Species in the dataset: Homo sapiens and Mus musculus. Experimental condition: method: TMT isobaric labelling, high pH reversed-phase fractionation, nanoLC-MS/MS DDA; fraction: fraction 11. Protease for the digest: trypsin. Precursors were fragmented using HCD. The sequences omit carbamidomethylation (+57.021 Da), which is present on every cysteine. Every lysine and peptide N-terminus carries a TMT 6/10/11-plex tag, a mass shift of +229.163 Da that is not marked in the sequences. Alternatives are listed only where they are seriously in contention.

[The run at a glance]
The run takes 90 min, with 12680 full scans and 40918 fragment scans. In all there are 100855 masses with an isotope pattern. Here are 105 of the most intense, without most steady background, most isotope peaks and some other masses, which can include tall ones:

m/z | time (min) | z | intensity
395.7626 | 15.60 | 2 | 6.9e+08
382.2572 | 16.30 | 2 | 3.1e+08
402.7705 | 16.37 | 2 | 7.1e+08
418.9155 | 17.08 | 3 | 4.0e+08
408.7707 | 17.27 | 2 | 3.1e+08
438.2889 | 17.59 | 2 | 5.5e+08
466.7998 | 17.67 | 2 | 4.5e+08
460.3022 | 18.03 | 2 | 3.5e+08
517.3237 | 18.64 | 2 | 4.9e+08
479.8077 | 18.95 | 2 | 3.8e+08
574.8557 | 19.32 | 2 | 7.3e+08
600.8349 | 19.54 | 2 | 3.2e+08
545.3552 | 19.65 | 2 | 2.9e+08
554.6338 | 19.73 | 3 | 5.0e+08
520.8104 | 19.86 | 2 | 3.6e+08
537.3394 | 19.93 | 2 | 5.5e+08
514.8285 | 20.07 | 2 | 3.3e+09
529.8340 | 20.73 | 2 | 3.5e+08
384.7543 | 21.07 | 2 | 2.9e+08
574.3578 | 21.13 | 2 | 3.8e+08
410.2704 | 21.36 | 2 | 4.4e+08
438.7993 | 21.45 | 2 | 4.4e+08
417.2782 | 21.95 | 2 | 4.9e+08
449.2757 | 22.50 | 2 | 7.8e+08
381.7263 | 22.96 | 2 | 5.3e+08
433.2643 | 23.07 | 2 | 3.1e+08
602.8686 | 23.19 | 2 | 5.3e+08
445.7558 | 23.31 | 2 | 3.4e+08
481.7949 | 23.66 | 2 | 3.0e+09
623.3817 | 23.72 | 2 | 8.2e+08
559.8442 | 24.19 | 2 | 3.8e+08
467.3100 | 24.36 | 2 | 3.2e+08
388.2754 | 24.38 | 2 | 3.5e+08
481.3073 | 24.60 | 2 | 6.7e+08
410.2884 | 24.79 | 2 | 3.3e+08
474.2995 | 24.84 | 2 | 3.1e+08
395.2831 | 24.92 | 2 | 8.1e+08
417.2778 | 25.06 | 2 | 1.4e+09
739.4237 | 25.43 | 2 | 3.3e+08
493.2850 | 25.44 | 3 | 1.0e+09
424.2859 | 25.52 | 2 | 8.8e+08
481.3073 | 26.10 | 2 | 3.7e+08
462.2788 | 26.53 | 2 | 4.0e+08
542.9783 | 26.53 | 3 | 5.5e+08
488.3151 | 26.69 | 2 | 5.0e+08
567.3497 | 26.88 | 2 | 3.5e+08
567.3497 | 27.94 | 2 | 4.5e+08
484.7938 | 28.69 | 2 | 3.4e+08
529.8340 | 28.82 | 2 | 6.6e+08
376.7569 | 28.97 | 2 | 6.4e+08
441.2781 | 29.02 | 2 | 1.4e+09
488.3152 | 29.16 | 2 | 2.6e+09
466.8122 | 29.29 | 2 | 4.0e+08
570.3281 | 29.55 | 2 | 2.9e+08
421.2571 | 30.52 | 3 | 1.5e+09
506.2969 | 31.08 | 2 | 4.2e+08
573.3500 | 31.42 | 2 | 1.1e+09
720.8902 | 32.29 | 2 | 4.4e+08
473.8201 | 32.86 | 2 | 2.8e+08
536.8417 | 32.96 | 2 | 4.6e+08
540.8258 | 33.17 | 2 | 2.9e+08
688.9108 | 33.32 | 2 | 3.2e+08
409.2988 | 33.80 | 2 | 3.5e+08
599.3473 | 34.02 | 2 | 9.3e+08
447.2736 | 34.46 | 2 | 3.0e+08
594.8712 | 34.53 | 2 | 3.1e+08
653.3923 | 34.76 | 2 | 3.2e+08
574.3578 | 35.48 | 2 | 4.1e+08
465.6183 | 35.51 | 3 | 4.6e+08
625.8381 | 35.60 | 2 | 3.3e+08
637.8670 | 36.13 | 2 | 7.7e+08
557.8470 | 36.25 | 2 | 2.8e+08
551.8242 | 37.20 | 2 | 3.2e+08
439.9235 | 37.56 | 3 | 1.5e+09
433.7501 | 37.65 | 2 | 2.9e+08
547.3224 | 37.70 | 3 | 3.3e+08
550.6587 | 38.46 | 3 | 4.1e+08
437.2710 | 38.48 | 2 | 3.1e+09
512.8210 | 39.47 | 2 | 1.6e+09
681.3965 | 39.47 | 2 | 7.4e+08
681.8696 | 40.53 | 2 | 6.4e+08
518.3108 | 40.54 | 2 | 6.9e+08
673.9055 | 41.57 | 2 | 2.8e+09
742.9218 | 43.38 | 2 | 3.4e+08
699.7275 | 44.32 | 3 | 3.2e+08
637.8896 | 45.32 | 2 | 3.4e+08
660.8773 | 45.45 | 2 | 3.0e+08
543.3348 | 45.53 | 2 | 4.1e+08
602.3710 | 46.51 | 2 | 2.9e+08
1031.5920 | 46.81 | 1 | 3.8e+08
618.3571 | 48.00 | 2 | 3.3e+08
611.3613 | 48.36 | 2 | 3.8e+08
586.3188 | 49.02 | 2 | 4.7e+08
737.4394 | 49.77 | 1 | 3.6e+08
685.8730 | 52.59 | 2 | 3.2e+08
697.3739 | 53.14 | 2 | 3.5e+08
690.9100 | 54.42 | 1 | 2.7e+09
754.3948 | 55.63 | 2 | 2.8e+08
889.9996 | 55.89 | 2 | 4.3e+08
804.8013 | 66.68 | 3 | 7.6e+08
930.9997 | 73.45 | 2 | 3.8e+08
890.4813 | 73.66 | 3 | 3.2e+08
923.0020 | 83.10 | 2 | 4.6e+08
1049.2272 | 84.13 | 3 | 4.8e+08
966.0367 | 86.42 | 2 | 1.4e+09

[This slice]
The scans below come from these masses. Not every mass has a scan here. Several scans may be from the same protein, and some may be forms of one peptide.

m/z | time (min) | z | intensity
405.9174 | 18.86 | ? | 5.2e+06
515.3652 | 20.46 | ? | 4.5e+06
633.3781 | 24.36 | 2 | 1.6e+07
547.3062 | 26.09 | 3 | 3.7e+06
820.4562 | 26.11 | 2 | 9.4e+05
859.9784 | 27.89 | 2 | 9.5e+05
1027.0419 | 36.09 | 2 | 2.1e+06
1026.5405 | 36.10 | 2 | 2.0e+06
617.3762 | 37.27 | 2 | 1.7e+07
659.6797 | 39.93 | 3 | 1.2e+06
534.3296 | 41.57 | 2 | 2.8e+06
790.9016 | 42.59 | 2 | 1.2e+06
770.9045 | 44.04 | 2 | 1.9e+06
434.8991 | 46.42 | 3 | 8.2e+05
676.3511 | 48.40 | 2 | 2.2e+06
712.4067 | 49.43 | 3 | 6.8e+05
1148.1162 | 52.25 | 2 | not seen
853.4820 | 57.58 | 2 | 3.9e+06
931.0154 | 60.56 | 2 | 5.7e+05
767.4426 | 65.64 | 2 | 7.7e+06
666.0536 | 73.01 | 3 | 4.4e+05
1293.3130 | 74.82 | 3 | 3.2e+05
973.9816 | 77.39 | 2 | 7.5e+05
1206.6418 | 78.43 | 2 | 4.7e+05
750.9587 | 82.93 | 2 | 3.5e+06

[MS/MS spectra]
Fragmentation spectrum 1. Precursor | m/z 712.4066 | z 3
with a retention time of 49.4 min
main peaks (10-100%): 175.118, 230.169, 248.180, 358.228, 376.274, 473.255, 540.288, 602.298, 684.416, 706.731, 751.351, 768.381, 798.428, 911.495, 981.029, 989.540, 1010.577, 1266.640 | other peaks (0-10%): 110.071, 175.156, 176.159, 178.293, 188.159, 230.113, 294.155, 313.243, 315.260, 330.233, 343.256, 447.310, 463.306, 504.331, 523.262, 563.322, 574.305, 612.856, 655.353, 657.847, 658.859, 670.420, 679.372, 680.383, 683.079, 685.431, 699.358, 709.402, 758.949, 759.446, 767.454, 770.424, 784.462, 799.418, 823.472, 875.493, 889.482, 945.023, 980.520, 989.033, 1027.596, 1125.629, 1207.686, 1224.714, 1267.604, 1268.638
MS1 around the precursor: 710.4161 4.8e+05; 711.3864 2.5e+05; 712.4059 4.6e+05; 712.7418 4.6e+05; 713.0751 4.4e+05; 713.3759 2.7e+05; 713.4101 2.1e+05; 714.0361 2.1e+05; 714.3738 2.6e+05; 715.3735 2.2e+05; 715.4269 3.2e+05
Top hit: QDEPVIVKPMPGRPN
Certainty: very strong, 99%
Matched peaks:
m/z 230.113: y2
m/z 230.169: cleaved tag
m/z 330.233: a1
m/z 358.228: b1
m/z 473.255: b2
m/z 523.262: y5-NH3
m/z 540.288: y5
m/z 563.322: y8^2
m/z 574.305: a3
m/z 602.298: b3
m/z 612.856: y9^2
m/z 684.416: b8^2
m/z 699.358: b4
m/z 706.731: p-NH3^3
m/z 751.351: y7-NH3
m/z 758.949: y12-NH3^2
m/z 759.446: y12-NH3^2 iso1
m/z 767.454: y12^2
m/z 768.381: y7
m/z 770.424: a5
m/z 798.428: b5
m/z 823.472: y13-NH3^2
m/z 875.493: b12^2
m/z 889.482: y14^2
m/z 911.495: b6
m/z 945.023: b13-NH3^2
m/z 1010.577: b7
m/z 1125.629: y8
m/z 1207.686: y9-NH3
m/z 1224.714: y9

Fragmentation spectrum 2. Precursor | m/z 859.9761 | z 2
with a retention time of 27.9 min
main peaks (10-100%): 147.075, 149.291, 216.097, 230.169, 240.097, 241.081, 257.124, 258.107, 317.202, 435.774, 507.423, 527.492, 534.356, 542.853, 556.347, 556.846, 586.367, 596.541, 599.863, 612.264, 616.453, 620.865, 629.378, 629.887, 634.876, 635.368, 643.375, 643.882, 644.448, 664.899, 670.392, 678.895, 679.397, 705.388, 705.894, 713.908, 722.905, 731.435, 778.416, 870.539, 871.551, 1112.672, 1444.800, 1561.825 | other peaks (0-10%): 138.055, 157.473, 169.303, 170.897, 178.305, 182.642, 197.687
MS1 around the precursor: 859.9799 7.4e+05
Top hit: no reliable match

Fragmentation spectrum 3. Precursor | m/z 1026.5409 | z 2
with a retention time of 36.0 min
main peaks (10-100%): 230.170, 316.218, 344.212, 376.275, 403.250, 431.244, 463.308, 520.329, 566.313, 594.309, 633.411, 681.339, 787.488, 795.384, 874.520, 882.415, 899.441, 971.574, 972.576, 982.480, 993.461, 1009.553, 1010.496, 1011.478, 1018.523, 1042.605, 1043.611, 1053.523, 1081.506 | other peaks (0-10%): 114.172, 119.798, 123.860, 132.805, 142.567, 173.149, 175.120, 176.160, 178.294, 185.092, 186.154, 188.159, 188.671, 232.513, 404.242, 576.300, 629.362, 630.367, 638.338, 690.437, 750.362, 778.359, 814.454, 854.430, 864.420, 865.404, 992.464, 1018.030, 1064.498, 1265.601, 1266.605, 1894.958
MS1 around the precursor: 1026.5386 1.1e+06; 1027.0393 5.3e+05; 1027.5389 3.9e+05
Top hit: NSYSNSQAPSPGLGSK
Certainty: very strong, 99%
Matched peaks:
m/z 185.092: int. PS
m/z 230.170: cleaved tag
m/z 316.218: a1
m/z 344.212: b1
m/z 376.275: y1
m/z 403.250: a2
m/z 431.244: b2
m/z 463.308: y2
m/z 520.329: y3
m/z 566.313: a3
m/z 576.300: b3-H2O
m/z 594.309: b3
m/z 629.362: y11^2
m/z 633.411: y4
m/z 681.339: b4
m/z 690.437: y5
m/z 778.359: b5-NH3
m/z 787.488: y6
m/z 795.384: b5
m/z 874.520: y7
m/z 882.415: b6
m/z 971.574: y8
m/z 972.576: y8 iso1
m/z 992.464: b7-H2O
m/z 993.461: b7-H2O iso1
m/z 1018.030: p-NH3^2
m/z 1018.523: p-NH3^2 iso1
m/z 1042.605: y9
m/z 1053.523: a8
m/z 1064.498: b8-NH3
m/z 1081.506: b8
m/z 1265.601: b10
m/z 1266.605: b10 iso1

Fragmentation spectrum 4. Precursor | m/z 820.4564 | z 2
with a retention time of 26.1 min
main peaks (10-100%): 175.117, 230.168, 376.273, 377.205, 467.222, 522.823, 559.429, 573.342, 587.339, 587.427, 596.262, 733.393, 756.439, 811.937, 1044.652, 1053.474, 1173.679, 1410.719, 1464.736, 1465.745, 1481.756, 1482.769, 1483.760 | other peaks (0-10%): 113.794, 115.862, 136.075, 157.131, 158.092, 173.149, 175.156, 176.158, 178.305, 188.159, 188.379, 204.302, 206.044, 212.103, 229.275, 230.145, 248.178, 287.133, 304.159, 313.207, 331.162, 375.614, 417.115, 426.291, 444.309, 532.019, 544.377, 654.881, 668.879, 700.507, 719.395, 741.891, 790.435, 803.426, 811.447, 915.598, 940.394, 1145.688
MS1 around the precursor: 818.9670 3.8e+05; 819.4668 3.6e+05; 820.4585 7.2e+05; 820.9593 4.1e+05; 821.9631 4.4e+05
Top hit: KLSQEEYER
Certainty: very strong, 99%
Matched peaks:
m/z 136.075: imm. Y
m/z 158.092: y1-NH3
m/z 175.117: y1
m/z 230.168: cleaved tag
m/z 287.133: y2-NH3
m/z 304.159: y2
m/z 467.222: y3
m/z 522.823: b5^2
m/z 559.429: a1
m/z 587.339: b6^2
m/z 587.427: b1
m/z 596.262: y4
m/z 668.879: b7^2
m/z 700.507: b2
m/z 733.393: b8^2
m/z 811.447: p-H2O^2
m/z 811.937: p-NH3^2
m/z 915.598: b4
m/z 940.394: y7
m/z 1053.474: y8
m/z 1145.688: a6
m/z 1173.679: b6

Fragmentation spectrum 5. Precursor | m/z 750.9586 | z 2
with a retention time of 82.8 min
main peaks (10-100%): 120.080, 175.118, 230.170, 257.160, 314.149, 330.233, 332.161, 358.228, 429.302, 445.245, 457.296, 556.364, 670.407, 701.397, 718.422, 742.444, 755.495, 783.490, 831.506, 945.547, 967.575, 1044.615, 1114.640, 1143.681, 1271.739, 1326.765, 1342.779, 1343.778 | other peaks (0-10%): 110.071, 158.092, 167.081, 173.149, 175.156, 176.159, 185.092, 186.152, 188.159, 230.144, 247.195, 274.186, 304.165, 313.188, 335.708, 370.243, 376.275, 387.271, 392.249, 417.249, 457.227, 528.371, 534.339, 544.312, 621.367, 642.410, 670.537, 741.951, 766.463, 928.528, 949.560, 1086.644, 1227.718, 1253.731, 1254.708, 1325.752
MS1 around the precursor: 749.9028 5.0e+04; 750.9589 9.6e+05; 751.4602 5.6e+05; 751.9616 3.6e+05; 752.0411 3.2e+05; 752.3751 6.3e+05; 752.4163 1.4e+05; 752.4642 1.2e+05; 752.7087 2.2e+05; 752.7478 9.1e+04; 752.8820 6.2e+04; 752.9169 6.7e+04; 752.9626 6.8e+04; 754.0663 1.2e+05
Top hit: QVVNIPSFIVR
Certainty: very strong, 99%
Matched peaks:
m/z 120.080: imm. F
m/z 158.092: y1-NH3
m/z 167.081: int. PS-H2O
m/z 175.118: y1
m/z 185.092: int. PS
m/z 230.170: cleaved tag
m/z 257.160: y2-NH3
m/z 274.186: y2
m/z 313.188: int. VVN
m/z 314.149: int. PSF-H2O
m/z 330.233: a1
m/z 332.161: int. PSF
m/z 358.228: b1
m/z 370.243: y3-NH3
m/z 387.271: y3
m/z 429.302: a2
m/z 445.245: int. IPSF
m/z 457.296: b2
m/z 528.371: a3
m/z 534.339: y4
m/z 544.312: int. PSFIV
m/z 556.364: b3
m/z 621.367: y5
m/z 642.410: a4
m/z 670.407: b4
m/z 701.397: y6-NH3
m/z 718.422: y6
m/z 741.951: p-H2O^2
m/z 742.444: p-NH3^2
m/z 755.495: a5
m/z 766.463: b5-NH3
m/z 783.490: b5
m/z 831.506: y7
m/z 928.528: y8-NH3
m/z 945.547: y8
m/z 949.560: b7-H2O
m/z 967.575: b7
m/z 1044.615: y9
m/z 1086.644: a8
m/z 1114.640: b8
m/z 1143.681: y10
m/z 1227.718: b9

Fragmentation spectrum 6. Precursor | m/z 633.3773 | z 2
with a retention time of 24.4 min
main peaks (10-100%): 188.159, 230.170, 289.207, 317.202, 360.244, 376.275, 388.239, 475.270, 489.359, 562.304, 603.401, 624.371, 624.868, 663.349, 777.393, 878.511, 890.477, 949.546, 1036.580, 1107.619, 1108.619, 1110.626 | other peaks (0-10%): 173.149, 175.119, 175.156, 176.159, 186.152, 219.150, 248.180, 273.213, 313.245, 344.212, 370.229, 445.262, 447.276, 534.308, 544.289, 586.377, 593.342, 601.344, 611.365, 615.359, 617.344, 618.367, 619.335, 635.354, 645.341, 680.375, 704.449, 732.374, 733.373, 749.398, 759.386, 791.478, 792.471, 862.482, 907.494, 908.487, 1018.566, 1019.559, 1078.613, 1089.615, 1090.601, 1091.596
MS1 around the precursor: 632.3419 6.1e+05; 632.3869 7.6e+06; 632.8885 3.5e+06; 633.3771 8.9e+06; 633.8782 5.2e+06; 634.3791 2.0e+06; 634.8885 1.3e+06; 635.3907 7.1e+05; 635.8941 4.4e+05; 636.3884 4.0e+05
Top hit: SASSTNLK
Certainty: very strong, 99%
Matched peaks:
m/z 230.170: cleaved tag
m/z 289.207: a1
m/z 317.202: b1
m/z 344.212: y4-NH3^2
m/z 360.244: a2
m/z 370.229: b2-H2O
m/z 376.275: y1
m/z 388.239: b2
m/z 447.276: a3
m/z 475.270: b3
m/z 489.359: y2
m/z 534.308: a4
m/z 544.289: b4-H2O
m/z 562.304: b4
m/z 586.377: y3-NH3
m/z 603.401: y3
m/z 624.371: p-H2O^2
m/z 624.868: p-NH3^2
m/z 635.354: a5
m/z 645.341: b5-H2O
m/z 663.349: b5
m/z 704.449: y4
m/z 749.398: a6
m/z 759.386: b6-H2O
m/z 777.393: b6
m/z 791.478: y5
m/z 862.482: a7
m/z 878.511: y6
m/z 890.477: b7
m/z 949.546: y7

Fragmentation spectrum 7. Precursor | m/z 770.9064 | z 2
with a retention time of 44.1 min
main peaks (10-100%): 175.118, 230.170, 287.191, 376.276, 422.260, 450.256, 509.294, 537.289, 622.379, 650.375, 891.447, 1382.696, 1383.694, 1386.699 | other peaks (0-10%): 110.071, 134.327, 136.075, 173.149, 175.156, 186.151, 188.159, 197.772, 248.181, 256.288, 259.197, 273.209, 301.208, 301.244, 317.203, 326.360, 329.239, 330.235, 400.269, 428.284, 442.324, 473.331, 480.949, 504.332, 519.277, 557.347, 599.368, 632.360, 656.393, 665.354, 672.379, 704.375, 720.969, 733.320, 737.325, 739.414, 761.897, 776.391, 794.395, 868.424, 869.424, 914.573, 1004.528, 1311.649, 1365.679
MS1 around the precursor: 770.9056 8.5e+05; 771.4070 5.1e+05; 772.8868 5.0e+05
Top hit: GYSIPECQ[+0.9840]K
Certainty: very strong, 98%
Matched peaks:
m/z 136.075: imm. Y
m/z 230.170: cleaved tag
m/z 259.197: a1
m/z 287.191: b1
m/z 376.276: y1
m/z 422.260: a2
m/z 450.256: b2
m/z 509.294: a3
m/z 519.277: b3-H2O
m/z 537.289: b3
m/z 622.379: a4
m/z 632.360: b4-H2O
m/z 650.375: b4
m/z 665.354: y3
m/z 761.897: p-H2O^2
m/z 776.391: y4-H2O
m/z 794.395: y4
m/z 891.447: y5
m/z 1004.528: y6

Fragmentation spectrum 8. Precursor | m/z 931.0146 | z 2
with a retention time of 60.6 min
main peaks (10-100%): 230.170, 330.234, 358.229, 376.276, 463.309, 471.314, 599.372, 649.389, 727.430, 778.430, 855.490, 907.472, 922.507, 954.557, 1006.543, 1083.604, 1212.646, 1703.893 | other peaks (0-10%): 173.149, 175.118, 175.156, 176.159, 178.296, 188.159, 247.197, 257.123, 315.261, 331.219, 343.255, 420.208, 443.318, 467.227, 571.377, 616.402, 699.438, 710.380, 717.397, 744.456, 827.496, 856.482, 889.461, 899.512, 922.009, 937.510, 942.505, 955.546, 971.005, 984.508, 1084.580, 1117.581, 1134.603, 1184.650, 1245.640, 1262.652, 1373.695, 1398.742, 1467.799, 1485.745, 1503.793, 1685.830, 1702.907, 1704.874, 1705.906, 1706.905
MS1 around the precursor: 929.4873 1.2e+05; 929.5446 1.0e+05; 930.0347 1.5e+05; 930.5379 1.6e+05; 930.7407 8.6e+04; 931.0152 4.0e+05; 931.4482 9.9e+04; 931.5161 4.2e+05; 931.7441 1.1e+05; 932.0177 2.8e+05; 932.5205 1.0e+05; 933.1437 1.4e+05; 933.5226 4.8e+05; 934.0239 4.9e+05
Top hit: QLQQQVEEWSK
Certainty: very strong, 99%
Matched peaks:
m/z 230.170: cleaved tag
m/z 257.123: int. QQ
m/z 330.234: a1
m/z 358.229: b1
m/z 376.276: y1
m/z 443.318: a2
m/z 463.309: y2
m/z 471.314: b2
m/z 571.377: a3
m/z 599.372: b3
m/z 649.389: y3
m/z 699.438: a4
m/z 727.430: b4
m/z 778.430: y4
m/z 827.496: a5
m/z 855.490: b5
m/z 889.461: y5-H2O
m/z 907.472: y5
m/z 922.009: p-H2O^2
m/z 922.507: p-NH3^2
m/z 954.557: b6
m/z 1006.543: y6
m/z 1083.604: b7
m/z 1117.581: y7-NH3
m/z 1134.603: y7
m/z 1184.650: a8
m/z 1212.646: b8
m/z 1245.640: y8-NH3
m/z 1262.652: y8
m/z 1373.695: y9-NH3
m/z 1485.745: b10
m/z 1503.793: y10

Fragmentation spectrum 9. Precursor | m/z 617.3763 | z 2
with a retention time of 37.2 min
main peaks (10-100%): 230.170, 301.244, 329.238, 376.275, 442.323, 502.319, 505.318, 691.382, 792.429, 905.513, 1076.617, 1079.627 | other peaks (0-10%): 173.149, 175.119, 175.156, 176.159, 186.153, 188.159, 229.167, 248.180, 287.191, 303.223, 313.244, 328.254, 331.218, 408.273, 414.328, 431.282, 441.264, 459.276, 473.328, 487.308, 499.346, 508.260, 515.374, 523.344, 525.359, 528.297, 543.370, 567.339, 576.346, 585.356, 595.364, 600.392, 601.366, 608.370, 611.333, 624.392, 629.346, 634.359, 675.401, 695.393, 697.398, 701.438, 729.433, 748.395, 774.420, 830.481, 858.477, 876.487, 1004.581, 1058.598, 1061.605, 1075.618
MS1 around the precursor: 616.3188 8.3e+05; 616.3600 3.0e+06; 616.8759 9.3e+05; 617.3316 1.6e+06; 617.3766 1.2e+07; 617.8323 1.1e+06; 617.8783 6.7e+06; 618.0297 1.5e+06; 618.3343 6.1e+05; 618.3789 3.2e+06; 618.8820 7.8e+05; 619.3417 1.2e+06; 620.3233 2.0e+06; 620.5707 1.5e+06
Top hit: VITGEEK
Certainty: moderate, 75%
Next best: VLTGEEK, very weak, 25%
Matched peaks, assuming the first:
m/z 230.170: cleaved tag
m/z 301.244: a1
m/z 329.238: b1
m/z 376.275: y1
m/z 414.328: a2
m/z 442.323: b2
m/z 487.308: y2-H2O
m/z 505.318: y2
m/z 515.374: a3
m/z 525.359: b3-H2O
m/z 543.370: b3
m/z 600.392: b4
m/z 608.370: p-H2O^2
m/z 634.359: y3
m/z 691.382: y4
m/z 701.438: a5
m/z 729.433: b5
m/z 774.420: y5-H2O
m/z 792.429: y5
m/z 830.481: a6
m/z 858.477: b6
m/z 905.513: y6

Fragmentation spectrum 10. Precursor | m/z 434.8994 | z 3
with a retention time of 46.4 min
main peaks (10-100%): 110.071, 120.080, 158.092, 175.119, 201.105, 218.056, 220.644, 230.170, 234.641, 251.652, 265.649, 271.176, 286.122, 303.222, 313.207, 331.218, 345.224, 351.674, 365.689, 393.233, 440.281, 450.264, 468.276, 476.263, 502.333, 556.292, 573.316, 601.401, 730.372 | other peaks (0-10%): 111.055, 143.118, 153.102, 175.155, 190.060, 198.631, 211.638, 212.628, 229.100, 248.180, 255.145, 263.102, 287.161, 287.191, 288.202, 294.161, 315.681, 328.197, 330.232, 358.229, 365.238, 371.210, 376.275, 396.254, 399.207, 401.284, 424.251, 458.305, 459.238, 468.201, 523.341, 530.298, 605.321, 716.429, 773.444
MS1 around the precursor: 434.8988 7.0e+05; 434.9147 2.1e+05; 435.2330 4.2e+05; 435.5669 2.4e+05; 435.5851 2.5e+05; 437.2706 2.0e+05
Top hit: THFDPMGIR
Certainty: very strong, 99%
Matched peaks:
m/z 110.071: imm. H
m/z 120.080: imm. F
m/z 158.092: y1-NH3
m/z 175.119: y1
m/z 201.105: int. PM-CO
m/z 229.100: int. PM
m/z 230.170: cleaved tag
m/z 234.641: b2^2
m/z 263.102: int. FD
m/z 271.176: y2-NH3
m/z 286.122: int. PMG
m/z 287.161: y5^2
m/z 288.202: y2
m/z 303.222: a1
m/z 328.197: y3-NH3
m/z 331.218: b1
m/z 345.224: y3
m/z 365.689: b4^2
m/z 399.207: int. PMGI
m/z 440.281: a2
m/z 450.264: b2-H2O
m/z 459.238: y4-NH3
m/z 468.276: b2
m/z 476.263: y4
m/z 556.292: y5-NH3
m/z 573.316: y5
m/z 730.372: b4

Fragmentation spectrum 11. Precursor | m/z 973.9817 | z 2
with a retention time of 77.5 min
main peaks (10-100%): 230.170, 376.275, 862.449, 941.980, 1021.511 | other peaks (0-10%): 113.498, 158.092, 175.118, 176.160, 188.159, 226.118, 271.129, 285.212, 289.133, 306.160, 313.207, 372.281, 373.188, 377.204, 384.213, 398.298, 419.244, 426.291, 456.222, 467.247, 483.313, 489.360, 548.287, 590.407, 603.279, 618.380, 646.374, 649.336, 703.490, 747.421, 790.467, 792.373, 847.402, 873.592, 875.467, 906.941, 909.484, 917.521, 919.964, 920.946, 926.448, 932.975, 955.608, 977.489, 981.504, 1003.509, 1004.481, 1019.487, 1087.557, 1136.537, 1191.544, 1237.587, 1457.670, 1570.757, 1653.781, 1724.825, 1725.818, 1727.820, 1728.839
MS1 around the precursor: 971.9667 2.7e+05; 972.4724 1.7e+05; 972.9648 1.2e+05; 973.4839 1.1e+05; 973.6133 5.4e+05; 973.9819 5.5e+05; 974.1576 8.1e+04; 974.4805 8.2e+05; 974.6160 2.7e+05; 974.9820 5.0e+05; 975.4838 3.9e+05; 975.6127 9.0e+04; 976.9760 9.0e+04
Top hit: M[+15.9949]LGYTDPQFTELMR
Certainty: very strong, 99%
Matched peaks:
m/z 158.092: y1-NH3
m/z 175.118: y1
m/z 230.170: cleaved tag
m/z 289.133: y2-NH3
m/z 306.160: y2
m/z 373.188: int. PQF
m/z 377.204: b1
m/z 419.244: y3
m/z 426.291: b2-CH4SO
m/z 483.313: b3-CH4SO
m/z 548.287: y4
m/z 603.279: int. PQFTE
m/z 646.374: b4-CH4SO
m/z 649.336: y5
m/z 747.421: b5-CH4SO
m/z 862.449: b6-CH4SO
m/z 926.448: b6
m/z 941.980: p-CH4SO^2
m/z 1003.509: y8-H2O
m/z 1004.481: y8-NH3
m/z 1021.511: y8
m/z 1087.557: b8-CH4SO
m/z 1136.537: y9
m/z 1237.587: y10
m/z 1457.670: y12
m/z 1570.757: y13

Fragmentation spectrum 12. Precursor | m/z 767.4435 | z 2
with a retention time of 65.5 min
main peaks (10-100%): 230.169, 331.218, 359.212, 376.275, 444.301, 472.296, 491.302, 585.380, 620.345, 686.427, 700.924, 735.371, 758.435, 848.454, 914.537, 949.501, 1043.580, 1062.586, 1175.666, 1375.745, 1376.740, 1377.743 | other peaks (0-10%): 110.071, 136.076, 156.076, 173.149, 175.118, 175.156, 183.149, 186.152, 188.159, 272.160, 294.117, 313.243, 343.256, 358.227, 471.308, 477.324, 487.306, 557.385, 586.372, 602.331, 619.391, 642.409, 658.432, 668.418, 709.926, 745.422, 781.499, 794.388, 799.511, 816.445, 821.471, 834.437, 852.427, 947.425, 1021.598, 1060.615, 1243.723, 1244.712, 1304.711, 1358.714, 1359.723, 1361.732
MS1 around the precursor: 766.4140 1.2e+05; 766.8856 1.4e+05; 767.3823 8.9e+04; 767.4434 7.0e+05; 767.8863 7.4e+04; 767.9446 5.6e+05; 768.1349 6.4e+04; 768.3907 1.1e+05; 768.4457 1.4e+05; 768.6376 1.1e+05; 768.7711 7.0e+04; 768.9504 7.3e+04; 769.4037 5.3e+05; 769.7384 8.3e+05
Top hit: ELLTLDEKD
Certainty: very strong, 99%
Matched peaks:
m/z 230.169: cleaved tag
m/z 331.218: a1
m/z 359.212: b1
m/z 444.301: a2
m/z 472.296: b2
m/z 487.306: int. EK
m/z 491.302: y2
m/z 557.385: a3
m/z 585.380: b3
m/z 602.331: y3-H2O
m/z 620.345: y3
m/z 658.432: a4
m/z 668.418: b4-H2O
m/z 686.427: b4
m/z 700.924: b8^2
m/z 735.371: y4
m/z 758.435: p-H2O^2
m/z 781.499: b5-H2O
m/z 799.511: b5
m/z 848.454: y5
m/z 914.537: b6
m/z 949.501: y6
m/z 1043.580: b7
m/z 1062.586: y7
m/z 1175.666: y8

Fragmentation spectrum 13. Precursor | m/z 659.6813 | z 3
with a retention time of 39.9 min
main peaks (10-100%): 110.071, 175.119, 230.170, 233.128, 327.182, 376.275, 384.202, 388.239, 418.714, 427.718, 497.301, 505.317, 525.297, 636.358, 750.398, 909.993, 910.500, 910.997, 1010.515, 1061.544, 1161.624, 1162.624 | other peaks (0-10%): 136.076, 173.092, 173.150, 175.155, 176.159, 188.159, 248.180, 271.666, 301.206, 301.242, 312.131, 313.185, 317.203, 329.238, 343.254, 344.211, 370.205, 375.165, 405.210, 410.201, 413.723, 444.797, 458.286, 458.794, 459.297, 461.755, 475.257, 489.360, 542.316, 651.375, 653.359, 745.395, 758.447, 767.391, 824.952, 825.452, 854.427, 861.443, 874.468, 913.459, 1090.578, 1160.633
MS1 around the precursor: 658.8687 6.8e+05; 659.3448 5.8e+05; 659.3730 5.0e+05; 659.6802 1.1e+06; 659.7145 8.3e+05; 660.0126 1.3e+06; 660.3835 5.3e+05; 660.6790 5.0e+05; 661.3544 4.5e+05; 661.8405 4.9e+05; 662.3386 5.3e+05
Top hit: SAHQNSLPYNMEK
Certainty: very strong, 99%
Matched peaks:
m/z 110.071: imm. H
m/z 136.076: imm. Y
m/z 230.170: cleaved tag
m/z 317.203: b1
m/z 327.182: b4^2
m/z 375.165: int. PYN
m/z 376.275: y1
m/z 384.202: b5^2
m/z 388.239: b2
m/z 418.714: b6-H2O^2
m/z 427.718: b6^2
m/z 475.257: b7-H2O^2
m/z 497.301: a3
m/z 505.317: y2
m/z 525.297: b3
m/z 636.358: y3
m/z 653.359: b4
m/z 750.398: y4
m/z 767.391: b5
m/z 854.427: b6
m/z 913.459: y5
m/z 1010.515: y6

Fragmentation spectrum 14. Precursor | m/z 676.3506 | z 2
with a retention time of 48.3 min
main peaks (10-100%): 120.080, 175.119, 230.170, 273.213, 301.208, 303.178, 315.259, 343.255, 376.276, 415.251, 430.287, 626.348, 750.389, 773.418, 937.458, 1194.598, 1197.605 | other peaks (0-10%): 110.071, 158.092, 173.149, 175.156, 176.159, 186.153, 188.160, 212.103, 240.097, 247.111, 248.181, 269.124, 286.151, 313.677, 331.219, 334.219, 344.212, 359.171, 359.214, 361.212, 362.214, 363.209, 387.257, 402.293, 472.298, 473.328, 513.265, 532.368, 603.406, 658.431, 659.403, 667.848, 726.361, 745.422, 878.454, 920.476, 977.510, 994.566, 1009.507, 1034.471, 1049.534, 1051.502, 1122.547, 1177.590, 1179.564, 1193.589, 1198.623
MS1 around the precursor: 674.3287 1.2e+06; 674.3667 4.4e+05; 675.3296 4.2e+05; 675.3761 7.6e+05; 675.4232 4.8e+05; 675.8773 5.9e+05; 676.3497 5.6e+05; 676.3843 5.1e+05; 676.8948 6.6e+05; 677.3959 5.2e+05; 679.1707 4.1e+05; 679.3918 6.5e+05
Top hit: ANPNFFEQR
Certainty: very strong, 99%
Matched peaks:
m/z 120.080: imm. F
m/z 158.092: y1-NH3
m/z 175.119: y1
m/z 230.170: cleaved tag
m/z 273.213: a1
m/z 286.151: y2-NH3
m/z 301.208: b1
m/z 303.178: y2
m/z 359.171: int. PNF
m/z 387.257: a2
m/z 415.251: b2
m/z 626.348: b4
m/z 667.848: p-NH3^2
m/z 726.361: y5
m/z 745.422: a5
m/z 773.418: b5
m/z 920.476: b6
m/z 937.458: y7
m/z 1034.471: y8-NH3
m/z 1049.534: b7
m/z 1051.502: y8
m/z 1177.590: b8

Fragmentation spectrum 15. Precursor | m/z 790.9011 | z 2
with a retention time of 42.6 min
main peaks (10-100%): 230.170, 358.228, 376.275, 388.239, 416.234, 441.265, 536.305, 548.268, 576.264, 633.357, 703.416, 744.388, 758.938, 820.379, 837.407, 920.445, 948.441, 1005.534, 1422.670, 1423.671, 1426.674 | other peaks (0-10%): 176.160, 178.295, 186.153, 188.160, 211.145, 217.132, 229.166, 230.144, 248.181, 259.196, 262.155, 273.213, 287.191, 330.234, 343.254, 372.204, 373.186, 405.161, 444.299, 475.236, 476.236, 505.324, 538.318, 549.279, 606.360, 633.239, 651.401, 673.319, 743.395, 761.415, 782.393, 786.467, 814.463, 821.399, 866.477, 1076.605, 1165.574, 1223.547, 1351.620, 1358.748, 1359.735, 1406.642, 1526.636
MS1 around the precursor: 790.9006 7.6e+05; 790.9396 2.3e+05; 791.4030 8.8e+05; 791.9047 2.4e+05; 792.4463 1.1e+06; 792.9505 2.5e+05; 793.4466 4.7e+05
Top hit: GECPFQPCK
Certainty: very strong, 99%
Matched peaks:
m/z 230.170: cleaved tag
m/z 259.196: a1
m/z 287.191: b1
m/z 373.186: int. PFQ
m/z 376.275: y1
m/z 388.239: a2
m/z 416.234: b2
m/z 536.305: y2
m/z 548.268: a3
m/z 576.264: b3
m/z 633.357: y3
m/z 673.319: b4
m/z 744.388: y4-NH3
m/z 761.415: y4
m/z 782.393: p-NH3^2
m/z 820.379: b5
m/z 920.445: a6
m/z 948.441: b6
m/z 1005.534: y6
m/z 1165.574: y7

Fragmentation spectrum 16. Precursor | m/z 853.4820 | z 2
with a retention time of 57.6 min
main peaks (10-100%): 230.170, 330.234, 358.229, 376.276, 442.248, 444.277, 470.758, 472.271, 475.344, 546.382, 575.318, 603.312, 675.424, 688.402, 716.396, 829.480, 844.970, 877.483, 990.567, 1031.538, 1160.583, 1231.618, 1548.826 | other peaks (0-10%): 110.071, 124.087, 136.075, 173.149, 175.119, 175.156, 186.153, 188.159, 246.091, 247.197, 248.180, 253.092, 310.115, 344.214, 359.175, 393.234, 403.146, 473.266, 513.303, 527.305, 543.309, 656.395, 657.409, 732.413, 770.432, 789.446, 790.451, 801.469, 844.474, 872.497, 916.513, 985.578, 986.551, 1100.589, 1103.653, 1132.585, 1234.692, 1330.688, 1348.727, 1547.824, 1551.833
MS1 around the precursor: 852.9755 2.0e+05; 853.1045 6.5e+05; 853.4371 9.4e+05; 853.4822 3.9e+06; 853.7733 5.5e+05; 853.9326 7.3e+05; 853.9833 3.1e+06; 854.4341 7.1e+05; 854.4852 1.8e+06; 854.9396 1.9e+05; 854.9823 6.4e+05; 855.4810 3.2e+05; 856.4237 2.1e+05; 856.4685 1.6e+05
Top hit: QNMILSDEAVK
Certainty: very strong, 99%
Matched peaks:
m/z 230.170: cleaved tag
m/z 246.091: int. NM
m/z 330.234: a1
m/z 358.229: b1
m/z 359.175: int. NMI
m/z 376.276: y1
m/z 403.146: int. SDEA
m/z 444.277: a2
m/z 472.271: b2
m/z 475.344: y2
m/z 546.382: y3
m/z 575.318: a3
m/z 603.312: b3
m/z 657.409: y4-H2O
m/z 675.424: y4
m/z 688.402: a4
m/z 716.396: b4
m/z 790.451: y5
m/z 829.480: b5
m/z 844.474: p-H2O^2
m/z 844.970: p-NH3^2
m/z 877.483: y6
m/z 916.513: b6
m/z 990.567: y7
m/z 1031.538: b7
m/z 1103.653: y8
m/z 1132.585: a8
m/z 1160.583: b8
m/z 1231.618: b9
m/z 1234.692: y9
m/z 1330.688: b10
m/z 1348.727: y10

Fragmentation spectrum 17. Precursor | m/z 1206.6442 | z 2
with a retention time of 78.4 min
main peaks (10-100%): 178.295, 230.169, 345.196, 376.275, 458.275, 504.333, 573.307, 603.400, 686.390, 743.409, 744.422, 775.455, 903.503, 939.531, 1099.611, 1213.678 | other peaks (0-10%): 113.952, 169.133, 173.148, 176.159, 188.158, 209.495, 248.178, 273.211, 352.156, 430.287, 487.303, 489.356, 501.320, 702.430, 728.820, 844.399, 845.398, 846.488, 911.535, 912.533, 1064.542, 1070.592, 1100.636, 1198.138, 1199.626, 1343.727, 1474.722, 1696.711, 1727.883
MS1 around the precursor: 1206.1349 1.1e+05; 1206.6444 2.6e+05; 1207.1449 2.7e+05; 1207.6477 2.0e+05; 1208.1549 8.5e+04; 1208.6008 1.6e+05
Top hit: DIDLGPVMEGGPVGAGDVQK
Certainty: very strong, 99%
Matched peaks:
m/z 230.169: cleaved tag
m/z 345.196: b1
m/z 376.275: y1
m/z 430.287: a2
m/z 458.275: b2
m/z 487.303: y2-NH3
m/z 504.333: y2
m/z 573.307: b3
m/z 603.400: y3
m/z 686.390: b4
m/z 743.409: b5
m/z 775.455: y5
m/z 846.488: y6
m/z 903.503: y7
m/z 911.535: a7
m/z 939.531: b7
m/z 1070.592: b8
m/z 1099.611: y9
m/z 1198.138: p-NH3^2
m/z 1199.626: b9
m/z 1213.678: y11

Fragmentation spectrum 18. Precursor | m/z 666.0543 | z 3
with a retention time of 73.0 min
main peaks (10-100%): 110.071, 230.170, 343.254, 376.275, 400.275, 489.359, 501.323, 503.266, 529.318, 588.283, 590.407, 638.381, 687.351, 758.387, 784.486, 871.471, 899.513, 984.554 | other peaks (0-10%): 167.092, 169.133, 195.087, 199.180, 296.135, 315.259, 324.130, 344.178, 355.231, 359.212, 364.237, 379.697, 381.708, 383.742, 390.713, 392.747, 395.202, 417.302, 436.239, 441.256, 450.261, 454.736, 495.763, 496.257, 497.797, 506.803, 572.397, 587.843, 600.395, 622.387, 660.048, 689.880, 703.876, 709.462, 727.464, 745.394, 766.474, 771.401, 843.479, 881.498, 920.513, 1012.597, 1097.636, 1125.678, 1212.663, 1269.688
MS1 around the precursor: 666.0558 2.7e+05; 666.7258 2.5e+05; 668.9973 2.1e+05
Top hit: ENDVALIIDGHTLK
Certainty: very strong, 99%
Matched peaks:
m/z 110.071: imm. H
m/z 167.092: int. GH-CO
m/z 195.087: int. GH
m/z 230.170: cleaved tag
m/z 296.135: int. GHT
m/z 355.231: y4-H2O^2
m/z 359.212: b1
m/z 364.237: y4^2
m/z 376.275: y1
m/z 383.742: y5-H2O^2
m/z 392.747: y5^2
m/z 441.256: y6-H2O^2
m/z 450.261: y6^2
m/z 489.359: y2
m/z 497.797: y7-H2O^2
m/z 506.803: y7^2
m/z 572.397: y3-H2O
m/z 588.283: b3
m/z 590.407: y3
m/z 660.048: p-H2O^3
m/z 687.351: b4
m/z 703.876: b11^2
m/z 709.462: y4-H2O
m/z 727.464: y4
m/z 745.394: b12-H2O^2
m/z 758.387: b5
m/z 766.474: y5-H2O
m/z 784.486: y5
m/z 843.479: a6
m/z 871.471: b6
m/z 881.498: y6-H2O
m/z 899.513: y6
m/z 984.554: b7
m/z 1012.597: y7
m/z 1097.636: b8
m/z 1125.678: y8
m/z 1212.663: b9
m/z 1269.688: b10

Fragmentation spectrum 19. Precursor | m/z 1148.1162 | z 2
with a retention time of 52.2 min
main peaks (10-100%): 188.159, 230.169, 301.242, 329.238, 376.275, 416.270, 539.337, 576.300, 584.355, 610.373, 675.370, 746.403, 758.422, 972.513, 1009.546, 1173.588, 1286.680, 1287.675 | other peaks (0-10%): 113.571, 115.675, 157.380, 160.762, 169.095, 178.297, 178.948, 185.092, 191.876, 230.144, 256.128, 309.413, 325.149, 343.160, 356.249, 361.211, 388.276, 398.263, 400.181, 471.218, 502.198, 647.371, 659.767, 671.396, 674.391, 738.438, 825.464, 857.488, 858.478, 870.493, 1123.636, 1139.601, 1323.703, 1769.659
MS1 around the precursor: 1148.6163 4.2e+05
Top hit: VSPASSVDSNIPSSQAYK
Certainty: very strong, 99%
Matched peaks:
m/z 169.095: int. PA
m/z 185.092: int. SP
m/z 230.169: cleaved tag
m/z 256.128: int. SPA
m/z 301.242: a1
m/z 329.238: b1
m/z 343.160: int. SPAS
m/z 376.275: y1
m/z 388.276: a2
m/z 398.263: b2-H2O
m/z 400.181: int. PSSQ
m/z 416.270: b2
m/z 471.218: int. PSSQA
m/z 539.337: y2
m/z 584.355: b4
m/z 610.373: y3
m/z 671.396: b5
m/z 738.438: y4
m/z 758.422: b6
m/z 825.464: y5
m/z 857.488: b7
m/z 972.513: b8
m/z 1009.546: y7
m/z 1139.601: p-NH3^2
m/z 1173.588: b10
m/z 1286.680: b11
m/z 1287.675: b11 iso1
m/z 1323.703: y10

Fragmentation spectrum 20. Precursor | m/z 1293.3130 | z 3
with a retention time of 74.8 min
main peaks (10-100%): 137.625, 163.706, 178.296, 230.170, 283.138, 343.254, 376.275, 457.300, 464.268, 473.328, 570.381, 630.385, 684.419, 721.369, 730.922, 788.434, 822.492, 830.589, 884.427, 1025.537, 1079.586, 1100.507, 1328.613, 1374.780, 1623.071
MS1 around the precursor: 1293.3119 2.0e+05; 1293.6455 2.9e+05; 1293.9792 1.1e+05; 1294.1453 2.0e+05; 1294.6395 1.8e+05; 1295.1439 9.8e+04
Top hit: FSQEYESIDPGQQFTWENSN[+0.9840]SEVNKPK isolated at M+1
Certainty: weak, 40%
Next best: FSQEYESIDPGQQFTWEN[+0.9840]SNSEVNKPK isolated at M+1, very weak, 25%; FSQEYESIDPGQQFTWENSNSEVN[+0.9840]KPK isolated at M+1, very weak, 20%
Matched peaks, assuming the first:
m/z 230.170: cleaved tag
m/z 283.138: int. PGQ
m/z 376.275: y1
m/z 464.268: b2
m/z 473.328: y2
m/z 630.385: y7^2
m/z 721.369: b4
m/z 788.434: y10^2
m/z 830.589: y3
m/z 884.427: b5
m/z 1100.507: b7
m/z 1328.613: b9
m/z 1374.780: y8

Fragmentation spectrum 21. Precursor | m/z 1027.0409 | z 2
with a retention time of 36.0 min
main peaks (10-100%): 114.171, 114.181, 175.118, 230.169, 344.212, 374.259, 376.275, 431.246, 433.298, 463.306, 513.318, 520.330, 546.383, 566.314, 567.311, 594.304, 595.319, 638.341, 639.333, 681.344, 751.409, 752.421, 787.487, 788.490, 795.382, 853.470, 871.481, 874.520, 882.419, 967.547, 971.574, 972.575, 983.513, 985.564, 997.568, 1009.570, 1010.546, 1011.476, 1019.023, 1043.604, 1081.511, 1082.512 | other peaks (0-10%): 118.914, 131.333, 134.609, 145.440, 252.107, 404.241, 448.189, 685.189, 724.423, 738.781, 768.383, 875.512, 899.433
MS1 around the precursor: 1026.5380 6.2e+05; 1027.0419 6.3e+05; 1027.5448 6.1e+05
Top hit: NSYSNSQAPSPGLGSK isolated at M+1
Certainty: very strong, 99%
Matched peaks:
m/z 230.169: cleaved tag
m/z 344.212: b1
m/z 376.275: y1
m/z 431.246: b2
m/z 463.306: y2
m/z 520.330: y3
m/z 566.314: a3
m/z 594.304: b3
m/z 681.344: b4
m/z 787.487: y6
m/z 788.490: y6 iso1
m/z 795.382: b5
m/z 874.520: y7
m/z 882.419: b6
m/z 971.574: y8
m/z 972.575: y8 iso1
m/z 1081.511: b8
m/z 1082.512: b8 iso1

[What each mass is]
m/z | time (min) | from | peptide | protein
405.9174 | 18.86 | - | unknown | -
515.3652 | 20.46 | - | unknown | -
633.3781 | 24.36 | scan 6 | SASSTNLK | Cs
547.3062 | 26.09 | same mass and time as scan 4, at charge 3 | KLSQEEYER | Mia3
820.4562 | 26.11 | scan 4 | KLSQEEYER | Mia3
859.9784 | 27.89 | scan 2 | unknown | -
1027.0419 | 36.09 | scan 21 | NSYSNSQAPSPGLGSK isolated at M+1 | Aff4
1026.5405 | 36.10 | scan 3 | NSYSNSQAPSPGLGSK | Aff4
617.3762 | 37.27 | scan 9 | VITGEEK (I or L uncertain) | Mia3 (or a close relative)
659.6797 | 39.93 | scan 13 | SAHQNSLPYNMEK | Mia3
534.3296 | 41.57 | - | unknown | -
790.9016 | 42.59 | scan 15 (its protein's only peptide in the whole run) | GECPFQPCK | Zc3hav1l (rests on one peptide)
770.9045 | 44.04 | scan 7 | GYSIPECQ[+0.9840]K | Cs
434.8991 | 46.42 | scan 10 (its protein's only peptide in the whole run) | THFDPMGIR | Trmt1l (rests on one peptide)
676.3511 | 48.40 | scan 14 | ANPNFFEQR | Aff4
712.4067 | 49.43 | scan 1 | QDEPVIVKPMPGRPN | Mia3
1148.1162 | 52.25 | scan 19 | VSPASSVDSNIPSSQAYK | Aff4
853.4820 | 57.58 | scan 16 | QNMILSDEAVK | Mia3
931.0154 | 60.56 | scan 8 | QLQQQVEEWSK | Mia3
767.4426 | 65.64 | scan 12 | ELLTLDEKD | Rps9
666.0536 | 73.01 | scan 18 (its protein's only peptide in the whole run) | ENDVALIIDGHTLK | Atp8a2 (rests on one peptide)
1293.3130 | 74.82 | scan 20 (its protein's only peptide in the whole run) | FSQEYESIDPGQQFTWENSN[+0.9840]SEVNKPK isolated at M+1 (uncertain) | Ptprf (rests on one peptide)
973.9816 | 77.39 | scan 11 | M[+15.9949]LGYTDPQFTELMR | Cs
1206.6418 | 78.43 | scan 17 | DIDLGPVMEGGPVGAGDVQK | Mia3
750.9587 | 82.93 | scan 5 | QVVNIPSFIVR | Rps9

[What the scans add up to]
- Scans 1, 4, 8, 9, 13, 16 and 17: 7 peptides of Transport and Golgi organization protein 1 homolog (Mia3, Q8BI84). These scans cover residues 448-454, 942-954, 1135-1154, 1281-1291, 1389-1399, 1564-1572 and 1664-1678 of its 1930 residues. 1 of the peptides could also come from a close relative.
- Scans 3, 14, 19 and 21: 3 peptides of AF4/FMR2 family member 4 (Aff4, Q9ESC8). These scans cover residues 90-98, 481-498 and 1031-1046 of its 1160 residues.
- Scans 5 and 12: 2 peptides of Small ribosomal subunit protein uS4 (Rps9, Q6ZWN5). These scans cover residues 59-67 and 140-150 of its 194 residues.
- Scans 6, 7 and 11: 3 peptides of Citrate synthase, mitochondrial (Cs, Q9CZU6). These scans cover residues 27-34, 95-103 and 243-256 of its 464 residues.